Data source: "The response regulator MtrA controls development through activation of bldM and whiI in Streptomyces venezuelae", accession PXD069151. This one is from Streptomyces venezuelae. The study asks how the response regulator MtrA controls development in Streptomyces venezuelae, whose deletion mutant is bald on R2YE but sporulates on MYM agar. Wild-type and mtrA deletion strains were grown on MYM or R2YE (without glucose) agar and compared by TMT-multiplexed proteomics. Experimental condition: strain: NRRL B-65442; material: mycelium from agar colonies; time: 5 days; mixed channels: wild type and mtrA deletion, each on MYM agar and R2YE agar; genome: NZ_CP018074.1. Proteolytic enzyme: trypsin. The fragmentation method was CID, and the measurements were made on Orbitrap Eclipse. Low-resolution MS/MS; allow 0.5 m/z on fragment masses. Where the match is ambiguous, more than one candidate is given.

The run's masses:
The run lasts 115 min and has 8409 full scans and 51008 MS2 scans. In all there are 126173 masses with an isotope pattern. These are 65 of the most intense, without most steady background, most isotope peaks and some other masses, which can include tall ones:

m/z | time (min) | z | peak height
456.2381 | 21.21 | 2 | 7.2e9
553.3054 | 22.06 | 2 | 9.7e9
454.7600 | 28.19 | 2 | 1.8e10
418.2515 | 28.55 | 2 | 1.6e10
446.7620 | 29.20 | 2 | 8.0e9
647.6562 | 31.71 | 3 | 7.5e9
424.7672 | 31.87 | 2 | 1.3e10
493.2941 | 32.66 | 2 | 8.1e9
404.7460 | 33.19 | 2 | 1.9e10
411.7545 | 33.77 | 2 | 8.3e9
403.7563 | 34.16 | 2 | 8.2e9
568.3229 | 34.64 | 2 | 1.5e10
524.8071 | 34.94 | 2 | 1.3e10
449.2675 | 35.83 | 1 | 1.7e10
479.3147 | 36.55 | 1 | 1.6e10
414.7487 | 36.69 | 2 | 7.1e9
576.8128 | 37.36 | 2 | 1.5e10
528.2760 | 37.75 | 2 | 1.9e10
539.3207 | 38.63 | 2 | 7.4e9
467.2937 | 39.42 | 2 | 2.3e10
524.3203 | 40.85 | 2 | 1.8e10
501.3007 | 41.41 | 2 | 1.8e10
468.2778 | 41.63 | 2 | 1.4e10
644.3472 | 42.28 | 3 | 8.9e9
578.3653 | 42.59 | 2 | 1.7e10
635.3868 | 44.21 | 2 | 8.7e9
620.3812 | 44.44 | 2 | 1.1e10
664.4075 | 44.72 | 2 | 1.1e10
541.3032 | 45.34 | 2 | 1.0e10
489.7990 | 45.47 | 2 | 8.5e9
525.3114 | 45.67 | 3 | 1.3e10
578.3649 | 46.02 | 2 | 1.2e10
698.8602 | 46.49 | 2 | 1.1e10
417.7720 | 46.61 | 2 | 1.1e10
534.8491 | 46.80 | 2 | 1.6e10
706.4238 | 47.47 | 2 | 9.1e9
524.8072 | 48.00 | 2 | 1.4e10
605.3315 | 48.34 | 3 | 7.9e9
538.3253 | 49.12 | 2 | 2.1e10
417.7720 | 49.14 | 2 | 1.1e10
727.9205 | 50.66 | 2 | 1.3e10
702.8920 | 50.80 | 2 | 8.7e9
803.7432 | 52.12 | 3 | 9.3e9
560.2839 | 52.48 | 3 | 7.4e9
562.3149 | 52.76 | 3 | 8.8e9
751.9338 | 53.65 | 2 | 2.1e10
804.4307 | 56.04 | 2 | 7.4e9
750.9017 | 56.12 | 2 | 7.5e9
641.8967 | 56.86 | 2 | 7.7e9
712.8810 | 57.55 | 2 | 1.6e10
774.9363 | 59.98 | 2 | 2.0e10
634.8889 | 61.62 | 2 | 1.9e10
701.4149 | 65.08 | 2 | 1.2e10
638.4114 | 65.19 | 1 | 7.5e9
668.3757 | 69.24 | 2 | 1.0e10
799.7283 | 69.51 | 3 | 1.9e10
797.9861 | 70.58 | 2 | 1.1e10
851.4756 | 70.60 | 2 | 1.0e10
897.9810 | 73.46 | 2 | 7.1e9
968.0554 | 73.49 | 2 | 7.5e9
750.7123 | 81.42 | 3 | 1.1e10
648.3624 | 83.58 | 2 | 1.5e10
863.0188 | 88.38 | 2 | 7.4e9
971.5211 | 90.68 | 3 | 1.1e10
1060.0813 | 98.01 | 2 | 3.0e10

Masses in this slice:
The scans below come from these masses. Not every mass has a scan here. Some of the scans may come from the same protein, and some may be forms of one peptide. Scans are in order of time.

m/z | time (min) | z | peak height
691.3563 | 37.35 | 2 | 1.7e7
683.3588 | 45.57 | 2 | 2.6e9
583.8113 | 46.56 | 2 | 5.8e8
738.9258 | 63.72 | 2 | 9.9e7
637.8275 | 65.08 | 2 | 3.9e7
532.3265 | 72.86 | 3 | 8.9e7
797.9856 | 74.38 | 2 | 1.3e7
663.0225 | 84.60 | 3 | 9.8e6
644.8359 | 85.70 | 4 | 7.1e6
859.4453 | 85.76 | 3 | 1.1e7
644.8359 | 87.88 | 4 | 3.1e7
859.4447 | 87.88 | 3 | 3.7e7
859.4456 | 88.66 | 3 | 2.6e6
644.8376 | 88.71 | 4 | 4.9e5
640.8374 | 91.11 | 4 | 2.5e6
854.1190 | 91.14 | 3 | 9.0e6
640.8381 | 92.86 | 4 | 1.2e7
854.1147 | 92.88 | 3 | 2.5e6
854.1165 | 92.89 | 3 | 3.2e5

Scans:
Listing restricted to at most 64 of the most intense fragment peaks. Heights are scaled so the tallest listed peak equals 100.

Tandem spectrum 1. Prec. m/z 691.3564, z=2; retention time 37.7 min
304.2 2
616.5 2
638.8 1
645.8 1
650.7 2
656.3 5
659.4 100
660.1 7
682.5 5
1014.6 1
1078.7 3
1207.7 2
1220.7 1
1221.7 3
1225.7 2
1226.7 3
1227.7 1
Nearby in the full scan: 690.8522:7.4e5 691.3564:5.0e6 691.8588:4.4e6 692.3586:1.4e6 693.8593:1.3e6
Fragment annotation: {"y2": 304.2, "b7": 1078.7, "b8": 1207.7, "precursor-H2O²⁺": 682.5}
Call: [TMTpro]-GQIQAM[Oxidation]EER (0.90)

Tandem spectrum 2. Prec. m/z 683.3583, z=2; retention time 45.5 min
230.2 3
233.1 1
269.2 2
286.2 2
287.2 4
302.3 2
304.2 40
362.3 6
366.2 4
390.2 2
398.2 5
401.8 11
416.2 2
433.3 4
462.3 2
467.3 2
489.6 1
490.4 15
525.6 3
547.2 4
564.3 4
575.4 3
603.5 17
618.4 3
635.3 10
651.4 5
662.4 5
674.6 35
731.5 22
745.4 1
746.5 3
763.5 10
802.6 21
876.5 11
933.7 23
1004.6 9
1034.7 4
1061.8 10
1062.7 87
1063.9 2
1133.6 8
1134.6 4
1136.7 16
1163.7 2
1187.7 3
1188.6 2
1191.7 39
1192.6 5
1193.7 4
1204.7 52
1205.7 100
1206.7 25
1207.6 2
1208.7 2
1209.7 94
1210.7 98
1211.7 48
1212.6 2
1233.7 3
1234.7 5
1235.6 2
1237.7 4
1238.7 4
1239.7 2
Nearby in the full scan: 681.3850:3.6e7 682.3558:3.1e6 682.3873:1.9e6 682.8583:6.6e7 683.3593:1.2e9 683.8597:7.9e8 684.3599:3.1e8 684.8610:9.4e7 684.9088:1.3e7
Relative to scan 1, this peptide measures about 16.00 Da lighter. Recurring here: scan 1's y2. Shifted by that mass: scan 1's b7 to 1062.7, b8 to 1191.7.
Fragment annotation: {"y2": 304.2, "y3": 433.3, "y4": 564.3, "y5": 635.3, "y6": 763.5, "y7": 876.5, "y8": 1004.6, "b1": 362.3, "b2": 490.4, "b3": 603.5, "b4": 731.5, "b5": 802.6, "b6": 933.7, "b7": 1062.7, "b8": 1191.7, "y2-H2O": 286.2, "y2-NH3": 287.2, "y3-NH3": 416.2, "y4-NH3": 547.2, "y5-NH3": 618.4, "y6-H2O": 745.4, "y6-NH3": 746.5, "a2": 462.3, "a3": 575.4, "a7": 1034.7, "precursor-H2O²⁺": 674.6, "b8 iso1": 1192.6}
Call: [TMTpro]-GQIQAMEER (0.99)

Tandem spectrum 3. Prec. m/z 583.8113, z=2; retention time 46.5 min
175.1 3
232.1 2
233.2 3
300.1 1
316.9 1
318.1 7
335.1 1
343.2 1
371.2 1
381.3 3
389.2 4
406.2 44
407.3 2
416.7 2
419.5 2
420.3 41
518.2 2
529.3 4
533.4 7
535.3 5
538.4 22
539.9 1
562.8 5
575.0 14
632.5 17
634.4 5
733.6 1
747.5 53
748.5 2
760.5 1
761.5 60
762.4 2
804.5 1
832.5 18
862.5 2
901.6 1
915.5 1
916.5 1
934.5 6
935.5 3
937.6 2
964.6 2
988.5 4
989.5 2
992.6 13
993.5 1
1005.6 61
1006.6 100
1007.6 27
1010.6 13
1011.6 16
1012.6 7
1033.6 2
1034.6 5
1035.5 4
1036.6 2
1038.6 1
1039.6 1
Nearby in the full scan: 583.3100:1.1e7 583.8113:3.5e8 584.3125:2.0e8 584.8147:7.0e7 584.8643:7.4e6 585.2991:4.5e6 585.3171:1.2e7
Fragment annotation: {"y1": 175.1, "y3": 406.2, "y4": 535.3, "y5": 634.4, "y6": 747.5, "b1": 420.3, "b2": 533.4, "b3": 632.5, "b4": 761.5, "b5": 832.5, "b6": 992.6, "y2-NH3": 318.1, "y3-NH3": 389.2, "a6": 964.6, "precursor-H2O²⁺": 575.0, "y3 iso1": 407.3, "y6 iso1": 748.5, "b4 iso1": 762.4, "b6 iso1": 993.5}
Call: [TMTpro]-DLVEAC[Carbamidomethyl]R (0.99)

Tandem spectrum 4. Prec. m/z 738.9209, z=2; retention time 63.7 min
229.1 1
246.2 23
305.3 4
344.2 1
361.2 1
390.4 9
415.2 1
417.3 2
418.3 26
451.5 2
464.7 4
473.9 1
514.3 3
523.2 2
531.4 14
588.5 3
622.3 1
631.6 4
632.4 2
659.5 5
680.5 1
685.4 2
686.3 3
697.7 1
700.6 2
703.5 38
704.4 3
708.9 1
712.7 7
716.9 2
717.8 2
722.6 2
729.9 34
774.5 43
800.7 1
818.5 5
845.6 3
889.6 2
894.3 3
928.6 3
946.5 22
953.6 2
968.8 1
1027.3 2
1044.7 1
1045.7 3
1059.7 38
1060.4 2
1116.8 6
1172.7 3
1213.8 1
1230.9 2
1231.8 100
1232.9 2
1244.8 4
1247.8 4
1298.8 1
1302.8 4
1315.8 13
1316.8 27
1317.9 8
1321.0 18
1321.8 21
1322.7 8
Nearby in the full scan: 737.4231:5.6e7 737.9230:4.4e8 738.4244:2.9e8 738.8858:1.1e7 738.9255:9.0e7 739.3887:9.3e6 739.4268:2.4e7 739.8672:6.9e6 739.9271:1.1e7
Fragment annotation: {"y2": 246.2, "y7": 703.5, "y8": 818.5, "y10": 946.5, "y11": 1059.7, "b1": 418.3, "b3": 588.5, "b4": 659.5, "b5": 774.5, "b6": 845.6, "b8": 1045.7, "b9": 1116.8, "b10": 1231.8, "b11": 1302.8, "y5-NH3": 514.3, "b10-H2O": 1213.8, "a1": 390.4, "a4": 631.6, "y5 or b2": 531.4, "precursor-H2O²⁺": 729.9, "y7 iso1": 704.4, "b10 iso1": 1232.9}
Call: [TMTpro]-ILGADATVADAR (0.99)

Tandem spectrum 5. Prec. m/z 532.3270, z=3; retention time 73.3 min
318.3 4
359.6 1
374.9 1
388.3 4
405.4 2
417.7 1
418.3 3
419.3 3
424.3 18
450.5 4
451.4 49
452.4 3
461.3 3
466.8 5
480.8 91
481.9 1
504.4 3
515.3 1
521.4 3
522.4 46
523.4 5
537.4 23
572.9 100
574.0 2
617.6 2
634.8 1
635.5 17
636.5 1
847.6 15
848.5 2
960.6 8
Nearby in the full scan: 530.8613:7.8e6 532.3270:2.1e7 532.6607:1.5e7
Fragment annotation: {"y1": 451.4, "y2": 522.4, "y3": 635.5, "y3²⁺": 318.3, "b1": 419.3, "b5": 847.6, "b5²⁺": 424.3, "b6": 960.6, "b6²⁺": 480.8, "b7²⁺": 537.4, "b8²⁺": 572.9, "y1 iso1": 452.4, "y2 iso1": 523.4, "y3 iso1": 636.5, "b5 iso1": 848.5}
Call: [TMTpro]-NVAEEIIAK[TMTpro] (0.99)

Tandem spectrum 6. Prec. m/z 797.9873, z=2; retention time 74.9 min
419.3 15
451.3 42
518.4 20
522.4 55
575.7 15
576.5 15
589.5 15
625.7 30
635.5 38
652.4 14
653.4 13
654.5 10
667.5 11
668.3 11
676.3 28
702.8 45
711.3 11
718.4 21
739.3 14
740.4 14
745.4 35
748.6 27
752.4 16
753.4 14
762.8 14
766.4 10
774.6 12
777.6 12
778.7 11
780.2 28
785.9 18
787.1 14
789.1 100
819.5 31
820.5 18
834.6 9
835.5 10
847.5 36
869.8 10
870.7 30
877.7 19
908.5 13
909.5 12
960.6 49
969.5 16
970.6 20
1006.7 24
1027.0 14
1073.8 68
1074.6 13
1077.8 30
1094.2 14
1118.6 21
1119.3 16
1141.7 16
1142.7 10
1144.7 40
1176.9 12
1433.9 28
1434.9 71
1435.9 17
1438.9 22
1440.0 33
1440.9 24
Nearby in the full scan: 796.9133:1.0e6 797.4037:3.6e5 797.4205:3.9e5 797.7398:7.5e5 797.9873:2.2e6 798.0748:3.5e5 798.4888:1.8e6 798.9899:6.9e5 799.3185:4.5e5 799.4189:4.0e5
Same neutral mass as scan 5, in a different charge state, but 2 min later. Recurring here: scan 5's b1, b5, b6, y1, y2 and y3.
Fragment annotation: {"y1": 451.3, "y2": 522.4, "y3": 635.5, "y4": 748.6, "y5": 877.7, "y6": 1006.7, "y7": 1077.8, "y8": 1176.9, "b1": 419.3, "b2": 518.4, "b3": 589.5, "b4": 718.4, "b5": 847.5, "b6": 960.6, "b7": 1073.8, "b8": 1144.7, "precursor-H2O²⁺": 789.1, "b7 iso1": 1074.6}
Call: [TMTpro]-NVAEEIIAK[TMTpro] (0.99)

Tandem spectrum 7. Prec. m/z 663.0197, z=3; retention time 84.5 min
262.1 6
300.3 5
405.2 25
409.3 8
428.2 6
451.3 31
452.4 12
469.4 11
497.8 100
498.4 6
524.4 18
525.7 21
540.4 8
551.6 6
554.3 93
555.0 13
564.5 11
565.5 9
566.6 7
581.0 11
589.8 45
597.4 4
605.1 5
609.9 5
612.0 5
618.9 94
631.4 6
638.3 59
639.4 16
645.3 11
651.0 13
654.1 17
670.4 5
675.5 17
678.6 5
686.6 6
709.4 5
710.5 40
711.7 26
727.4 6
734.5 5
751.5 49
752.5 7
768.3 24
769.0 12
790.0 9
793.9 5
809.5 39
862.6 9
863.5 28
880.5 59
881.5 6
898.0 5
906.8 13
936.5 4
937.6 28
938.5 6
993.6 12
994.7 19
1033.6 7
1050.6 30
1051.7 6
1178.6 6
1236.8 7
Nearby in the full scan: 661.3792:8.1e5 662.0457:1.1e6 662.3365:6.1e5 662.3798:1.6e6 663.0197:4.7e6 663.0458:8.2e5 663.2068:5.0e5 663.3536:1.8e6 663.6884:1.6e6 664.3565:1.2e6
Fragment annotation: {"y2": 262.1, "y3": 409.3, "y4": 524.4, "y5": 638.3, "y6": 751.5, "y7": 880.5, "y8": 993.6, "y9": 1050.6, "y9²⁺": 525.7, "y10": 1178.6, "y10²⁺": 589.8, "b2": 597.4, "b3": 710.5, "b4": 809.5, "b5": 937.6, "b5²⁺": 469.4, "b6": 994.7, "b7²⁺": 554.3, "b8": 1236.8, "b8²⁺": 618.9, "b9²⁺": 675.5, "b11²⁺": 790.0, "b12²⁺": 863.5, "y6-NH3": 734.5, "y9-NH3": 1033.6, "y10-H2O²⁺": 581.0, "b8-H2O²⁺": 609.9, "b13-H2O²⁺": 898.0, "y6 iso1": 752.5, "y7 iso1": 881.5, "b5 iso1": 938.5, "y9 iso1": 1051.7}
Call: [TMTpro]-YEIVQGLEINDFSR (0.99)

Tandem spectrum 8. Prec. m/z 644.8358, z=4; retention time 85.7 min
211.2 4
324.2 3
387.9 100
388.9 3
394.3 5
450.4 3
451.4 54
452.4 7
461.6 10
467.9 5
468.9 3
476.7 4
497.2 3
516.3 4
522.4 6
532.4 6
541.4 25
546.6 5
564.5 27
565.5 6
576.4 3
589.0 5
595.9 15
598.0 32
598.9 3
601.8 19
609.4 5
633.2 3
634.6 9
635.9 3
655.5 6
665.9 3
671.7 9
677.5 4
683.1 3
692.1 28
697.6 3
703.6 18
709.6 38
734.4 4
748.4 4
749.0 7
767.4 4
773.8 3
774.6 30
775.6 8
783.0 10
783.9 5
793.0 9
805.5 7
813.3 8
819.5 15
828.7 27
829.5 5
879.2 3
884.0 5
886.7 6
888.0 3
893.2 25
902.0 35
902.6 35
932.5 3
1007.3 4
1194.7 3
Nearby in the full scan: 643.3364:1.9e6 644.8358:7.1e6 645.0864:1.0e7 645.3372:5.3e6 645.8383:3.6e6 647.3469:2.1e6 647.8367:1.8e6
Fragment annotation: {"y1": 451.4, "y2": 564.5, "y3": 677.5, "y4": 774.6, "y4²⁺": 387.9, "y5²⁺": 461.6, "y8²⁺": 634.6, "y9²⁺": 692.1, "y10²⁺": 748.4, "y11²⁺": 813.3, "y12²⁺": 886.7, "b3": 576.4, "b5": 734.4, "b6": 805.5, "b8²⁺": 541.4, "b9": 1194.7, "b9²⁺": 598.0, "b10²⁺": 655.5, "b12²⁺": 793.0, "b13²⁺": 828.7, "b14²⁺": 902.0, "b13-H2O²⁺": 819.5, "b14-H2O²⁺": 893.2, "y1 iso1": 452.4, "y2 iso1": 565.5, "y4 iso1": 775.6}
Call: [TMTpro]-AAEGTAM[Oxidation]ELDDC[Carbamidomethyl]AFPLLK[TMTpro] (0.99)

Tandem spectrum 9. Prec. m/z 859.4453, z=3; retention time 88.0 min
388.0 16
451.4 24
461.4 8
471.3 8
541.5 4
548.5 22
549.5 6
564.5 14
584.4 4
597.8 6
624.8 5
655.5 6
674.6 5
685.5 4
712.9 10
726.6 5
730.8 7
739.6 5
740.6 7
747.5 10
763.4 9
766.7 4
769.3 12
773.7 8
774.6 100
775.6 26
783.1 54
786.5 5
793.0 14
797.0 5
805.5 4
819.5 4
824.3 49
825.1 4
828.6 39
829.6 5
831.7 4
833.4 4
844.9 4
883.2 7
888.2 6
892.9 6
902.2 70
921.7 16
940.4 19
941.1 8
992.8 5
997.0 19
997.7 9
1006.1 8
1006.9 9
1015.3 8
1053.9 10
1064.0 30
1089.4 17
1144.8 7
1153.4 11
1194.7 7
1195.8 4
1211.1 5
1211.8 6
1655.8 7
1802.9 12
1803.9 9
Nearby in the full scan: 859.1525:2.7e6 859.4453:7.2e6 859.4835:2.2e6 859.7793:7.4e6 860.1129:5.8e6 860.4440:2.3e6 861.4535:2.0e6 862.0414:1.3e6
Same neutral mass as scan 8, at another charge, but 2 min later. Shared peaks include scan 8's b12²⁺, b13²⁺, b14²⁺, y1, y2, y4, y4²⁺ and y5²⁺.
Fragment annotation: {"y1": 451.4, "y2": 564.5, "y4": 774.6, "y4²⁺": 388.0, "y5": 921.7, "y5²⁺": 461.4, "y6": 992.8, "b6": 805.5, "b9": 1194.7, "b9²⁺": 597.8, "b10²⁺": 655.5, "b11²⁺": 712.9, "b12²⁺": 793.0, "b13": 1655.8, "b13²⁺": 828.6, "b14": 1802.9, "b14²⁺": 902.2, "b16²⁺": 1006.9, "b17²⁺": 1064.0, "y10-H2O²⁺": 739.6, "b13-H2O²⁺": 819.5, "a3": 548.5, "y4 iso1": 775.6, "b9 iso1": 1195.8, "b14 iso1": 1803.9}
Call: [TMTpro]-AAEGTAM[Oxidation]ELDDC[Carbamidomethyl]AFPLLK[TMTpro] (0.90)

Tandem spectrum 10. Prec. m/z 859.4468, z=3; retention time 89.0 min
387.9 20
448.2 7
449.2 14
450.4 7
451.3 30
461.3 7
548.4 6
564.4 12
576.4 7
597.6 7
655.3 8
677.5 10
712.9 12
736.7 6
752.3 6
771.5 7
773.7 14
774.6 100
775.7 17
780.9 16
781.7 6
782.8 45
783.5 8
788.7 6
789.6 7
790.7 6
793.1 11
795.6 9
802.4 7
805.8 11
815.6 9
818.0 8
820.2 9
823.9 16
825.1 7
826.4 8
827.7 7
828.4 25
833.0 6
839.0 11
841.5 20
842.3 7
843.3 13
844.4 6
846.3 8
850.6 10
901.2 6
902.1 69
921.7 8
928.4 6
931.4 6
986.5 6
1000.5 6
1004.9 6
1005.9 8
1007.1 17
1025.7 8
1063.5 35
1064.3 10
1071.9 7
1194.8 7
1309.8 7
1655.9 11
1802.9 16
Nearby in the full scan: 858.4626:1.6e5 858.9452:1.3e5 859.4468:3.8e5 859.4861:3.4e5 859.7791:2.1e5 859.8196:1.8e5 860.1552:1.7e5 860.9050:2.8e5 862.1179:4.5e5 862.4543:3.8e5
The same neutral mass as scan 8, in a different charge state, but 3 min later. The peaks in common include scan 8's b13²⁺, b14²⁺, y1, y2, y3, y4, y4²⁺ and y5²⁺.
Fragment annotation: {"y1": 451.3, "y2": 564.4, "y3": 677.5, "y4": 774.6, "y4²⁺": 387.9, "y5": 921.7, "y5²⁺": 461.3, "b3": 576.4, "b9": 1194.8, "b10": 1309.8, "b10²⁺": 655.3, "b11²⁺": 712.9, "b12²⁺": 793.1, "b13": 1655.9, "b13²⁺": 828.4, "b14": 1802.9, "b14²⁺": 902.1, "b16²⁺": 1007.1, "b17²⁺": 1063.5, "a3": 548.4, "y4 iso1": 775.7}
Call: [TMTpro]-AAEGTAM[Oxidation]ELDDC[Carbamidomethyl]AFPLLK[TMTpro] (0.99)

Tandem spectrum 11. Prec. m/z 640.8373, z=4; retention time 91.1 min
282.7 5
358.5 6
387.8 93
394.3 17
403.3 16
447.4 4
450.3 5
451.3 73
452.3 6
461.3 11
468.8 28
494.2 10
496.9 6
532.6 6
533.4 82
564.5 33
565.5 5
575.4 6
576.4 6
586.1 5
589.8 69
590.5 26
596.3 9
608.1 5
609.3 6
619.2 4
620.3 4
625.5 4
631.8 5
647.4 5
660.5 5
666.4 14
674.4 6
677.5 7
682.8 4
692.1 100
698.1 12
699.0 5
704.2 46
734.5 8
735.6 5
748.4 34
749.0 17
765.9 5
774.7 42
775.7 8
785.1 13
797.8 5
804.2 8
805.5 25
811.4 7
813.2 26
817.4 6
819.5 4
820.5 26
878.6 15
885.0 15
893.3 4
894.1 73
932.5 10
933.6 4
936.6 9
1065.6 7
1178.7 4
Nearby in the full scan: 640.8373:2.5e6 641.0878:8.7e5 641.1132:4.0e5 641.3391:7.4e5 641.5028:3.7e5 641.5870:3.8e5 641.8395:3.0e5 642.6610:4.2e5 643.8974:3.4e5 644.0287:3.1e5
Compared with scan 9, the neutral mass is about 15.99 Da lighter. Shared peaks include that scan's b6, y1, y2, y4, y4²⁺ and y5²⁺. Moved by the same mass, divided by the ion's charge: that scan's b9 to 1178.7, b9²⁺ to 589.8, b10²⁺ to 647.4, b12²⁺ to 785.1, b13²⁺ to 820.5.
Fragment annotation: {"y1": 451.3, "y2": 564.5, "y3": 677.5, "y4": 774.7, "y4²⁺": 387.8, "y5²⁺": 461.3, "y6²⁺": 496.9, "y9²⁺": 692.1, "y10²⁺": 748.4, "y11²⁺": 813.2, "y12²⁺": 878.6, "b2": 447.4, "b3": 576.4, "b5": 734.5, "b6": 805.5, "b6²⁺": 403.3, "b7": 936.6, "b7²⁺": 468.8, "b8": 1065.6, "b8²⁺": 533.4, "b9": 1178.7, "b9²⁺": 589.8, "b10²⁺": 647.4, "b12²⁺": 785.1, "b13²⁺": 820.5, "b14²⁺": 894.1, "y3-NH3": 660.5, "b14-H2O²⁺": 885.0, "y1 iso1": 452.3, "y2 iso1": 565.5, "y4 iso1": 775.7}
Call: [TMTpro]-AAEGTAMELDDC[Carbamidomethyl]AFPLLK[TMTpro] (0.99)

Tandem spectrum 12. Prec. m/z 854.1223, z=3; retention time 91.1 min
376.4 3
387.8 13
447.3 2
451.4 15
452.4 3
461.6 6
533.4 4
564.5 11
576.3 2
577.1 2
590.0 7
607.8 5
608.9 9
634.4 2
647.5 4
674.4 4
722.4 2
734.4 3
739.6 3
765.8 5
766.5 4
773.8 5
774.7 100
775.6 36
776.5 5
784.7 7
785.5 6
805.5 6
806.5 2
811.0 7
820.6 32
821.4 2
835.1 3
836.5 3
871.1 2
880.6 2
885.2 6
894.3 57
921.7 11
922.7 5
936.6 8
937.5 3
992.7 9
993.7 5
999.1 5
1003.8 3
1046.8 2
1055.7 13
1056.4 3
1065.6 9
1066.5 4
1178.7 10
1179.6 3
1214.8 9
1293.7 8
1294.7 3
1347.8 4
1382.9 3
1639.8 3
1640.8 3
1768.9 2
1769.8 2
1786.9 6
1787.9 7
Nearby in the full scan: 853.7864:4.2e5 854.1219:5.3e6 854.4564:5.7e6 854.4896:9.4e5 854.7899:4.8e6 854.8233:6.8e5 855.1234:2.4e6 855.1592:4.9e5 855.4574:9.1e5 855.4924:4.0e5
The same neutral mass as scan 11, at another charge and at about the same time. The peaks in common include that scan's b9²⁺, b10²⁺, b13²⁺, b14²⁺, y1, y2, y4 and y4²⁺.
Fragment annotation: {"y1": 451.4, "y2": 564.5, "y4": 774.7, "y4²⁺": 387.8, "y5": 921.7, "y6": 992.7, "y8²⁺": 634.4, "y9": 1382.9, "b1": 376.4, "b2": 447.3, "b3": 576.3, "b5": 734.4, "b6": 805.5, "b7": 936.6, "b8": 1065.6, "b9": 1178.7, "b9²⁺": 590.0, "b10": 1293.7, "b10²⁺": 647.5, "b13": 1639.8, "b13²⁺": 820.6, "b14": 1786.9, "b14²⁺": 894.3, "b16²⁺": 999.1, "b17²⁺": 1055.7, "y10-H2O²⁺": 739.6, "b14-H2O": 1768.9, "b17-H2O²⁺": 1046.8, "y1 iso1": 452.4, "y4 iso1": 775.6, "b6 iso1": 806.5, "y5 iso1": 922.7, "b7 iso1": 937.5, "y6 iso1": 993.7, "b8 iso1": 1066.5, "b9 iso1": 1179.6, "b10 iso1": 1294.7, "b13 iso1": 1640.8, "b14 iso1": 1787.9}
Call: [TMTpro]-AAEGTAMELDDC[Carbamidomethyl]AFPLLK[TMTpro] (0.90)

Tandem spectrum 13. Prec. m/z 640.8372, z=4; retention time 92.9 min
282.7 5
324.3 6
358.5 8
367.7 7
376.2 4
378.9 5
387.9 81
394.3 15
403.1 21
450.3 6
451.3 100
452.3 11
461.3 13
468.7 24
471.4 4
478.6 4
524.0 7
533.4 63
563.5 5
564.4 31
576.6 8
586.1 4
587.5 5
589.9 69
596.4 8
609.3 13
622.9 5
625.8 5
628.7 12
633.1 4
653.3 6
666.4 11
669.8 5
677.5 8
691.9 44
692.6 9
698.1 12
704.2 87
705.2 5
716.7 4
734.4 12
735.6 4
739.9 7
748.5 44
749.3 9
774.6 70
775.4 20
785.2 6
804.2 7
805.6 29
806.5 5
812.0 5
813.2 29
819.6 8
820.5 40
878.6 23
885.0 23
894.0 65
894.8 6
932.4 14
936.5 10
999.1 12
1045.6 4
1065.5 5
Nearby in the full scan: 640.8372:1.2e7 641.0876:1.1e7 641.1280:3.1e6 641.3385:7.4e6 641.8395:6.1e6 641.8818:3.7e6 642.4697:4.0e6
The same precursor as scan 11, but 2 min later. Recurring here: that scan's y3, y4, y4²⁺, y5²⁺, y9²⁺, y10²⁺, y11²⁺ and y12²⁺.
Fragment annotation: {"y1": 451.3, "y2": 564.4, "y2²⁺": 282.7, "y3": 677.5, "y4": 774.6, "y4²⁺": 387.9, "y5²⁺": 461.3, "y9²⁺": 691.9, "y10²⁺": 748.5, "y11²⁺": 813.2, "y12²⁺": 878.6, "b1": 376.2, "b5": 734.4, "b6": 805.6, "b7": 936.5, "b8": 1065.5, "b8²⁺": 533.4, "b9²⁺": 589.9, "b13²⁺": 820.5, "b14²⁺": 894.0, "b16²⁺": 999.1, "b14-H2O²⁺": 885.0, "y1 iso1": 452.3, "b5 iso1": 735.6, "b6 iso1": 806.5}
Call: [TMTpro]-AAEGTAMELDDC[Carbamidomethyl]AFPLLK[TMTpro] (0.99)

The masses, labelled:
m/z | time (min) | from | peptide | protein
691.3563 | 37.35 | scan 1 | [TMTpro]-GQIQAM[Oxidation]EER | fusA
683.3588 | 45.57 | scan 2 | [TMTpro]-GQIQAMEER | fusA
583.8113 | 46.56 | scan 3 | [TMTpro]-DLVEAC[Carbamidomethyl]R | DNA-binding response regulator (A0A5P2ANZ9)
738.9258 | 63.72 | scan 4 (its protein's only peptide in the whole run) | [TMTpro]-ILGADATVADAR | Bifunctional cyclase/dehydrase (Q79CP1) (rests on one peptide)
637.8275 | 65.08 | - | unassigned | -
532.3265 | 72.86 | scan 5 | [TMTpro]-NVAEEIIAK[TMTpro] | fusA
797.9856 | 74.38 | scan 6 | [TMTpro]-NVAEEIIAK[TMTpro] | fusA
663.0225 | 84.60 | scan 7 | [TMTpro]-YEIVQGLEINDFSR | mdh
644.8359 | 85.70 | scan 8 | [TMTpro]-AAEGTAM[Oxidation]ELDDC[Carbamidomethyl]AFPLLK[TMTpro] | mdh
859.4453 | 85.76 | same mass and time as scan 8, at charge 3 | [TMTpro]-AAEGTAM[Oxidation]ELDDC[Carbamidomethyl]AFPLLK[TMTpro] | mdh
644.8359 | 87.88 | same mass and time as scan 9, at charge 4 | [TMTpro]-AAEGTAM[Oxidation]ELDDC[Carbamidomethyl]AFPLLK[TMTpro] | mdh
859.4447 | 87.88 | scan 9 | [TMTpro]-AAEGTAM[Oxidation]ELDDC[Carbamidomethyl]AFPLLK[TMTpro] | mdh
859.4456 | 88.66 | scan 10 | [TMTpro]-AAEGTAM[Oxidation]ELDDC[Carbamidomethyl]AFPLLK[TMTpro] | mdh
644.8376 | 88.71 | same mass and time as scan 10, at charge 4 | [TMTpro]-AAEGTAM[Oxidation]ELDDC[Carbamidomethyl]AFPLLK[TMTpro] | mdh
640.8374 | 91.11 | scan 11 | [TMTpro]-AAEGTAMELDDC[Carbamidomethyl]AFPLLK[TMTpro] | mdh
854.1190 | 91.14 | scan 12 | [TMTpro]-AAEGTAMELDDC[Carbamidomethyl]AFPLLK[TMTpro] | mdh
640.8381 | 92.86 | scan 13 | [TMTpro]-AAEGTAMELDDC[Carbamidomethyl]AFPLLK[TMTpro] | mdh
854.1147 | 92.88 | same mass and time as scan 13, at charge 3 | [TMTpro]-AAEGTAMELDDC[Carbamidomethyl]AFPLLK[TMTpro] | mdh
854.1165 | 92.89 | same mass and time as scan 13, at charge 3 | [TMTpro]-AAEGTAMELDDC[Carbamidomethyl]AFPLLK[TMTpro] | mdh

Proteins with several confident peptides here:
- Scans 1, 2, 5 and 6: 2 peptides of Elongation factor G (fusA, A0A5P2AW13). These scans cover residues 643-651 and 696-704 of its 708 residues.
- Scans 7, 8, 9, 10, 11, 12 and 13: 2 peptides of Malate dehydrogenase (mdh, A0A5P2APU4). These scans cover residues 50-67 and 293-306 of its 329 residues.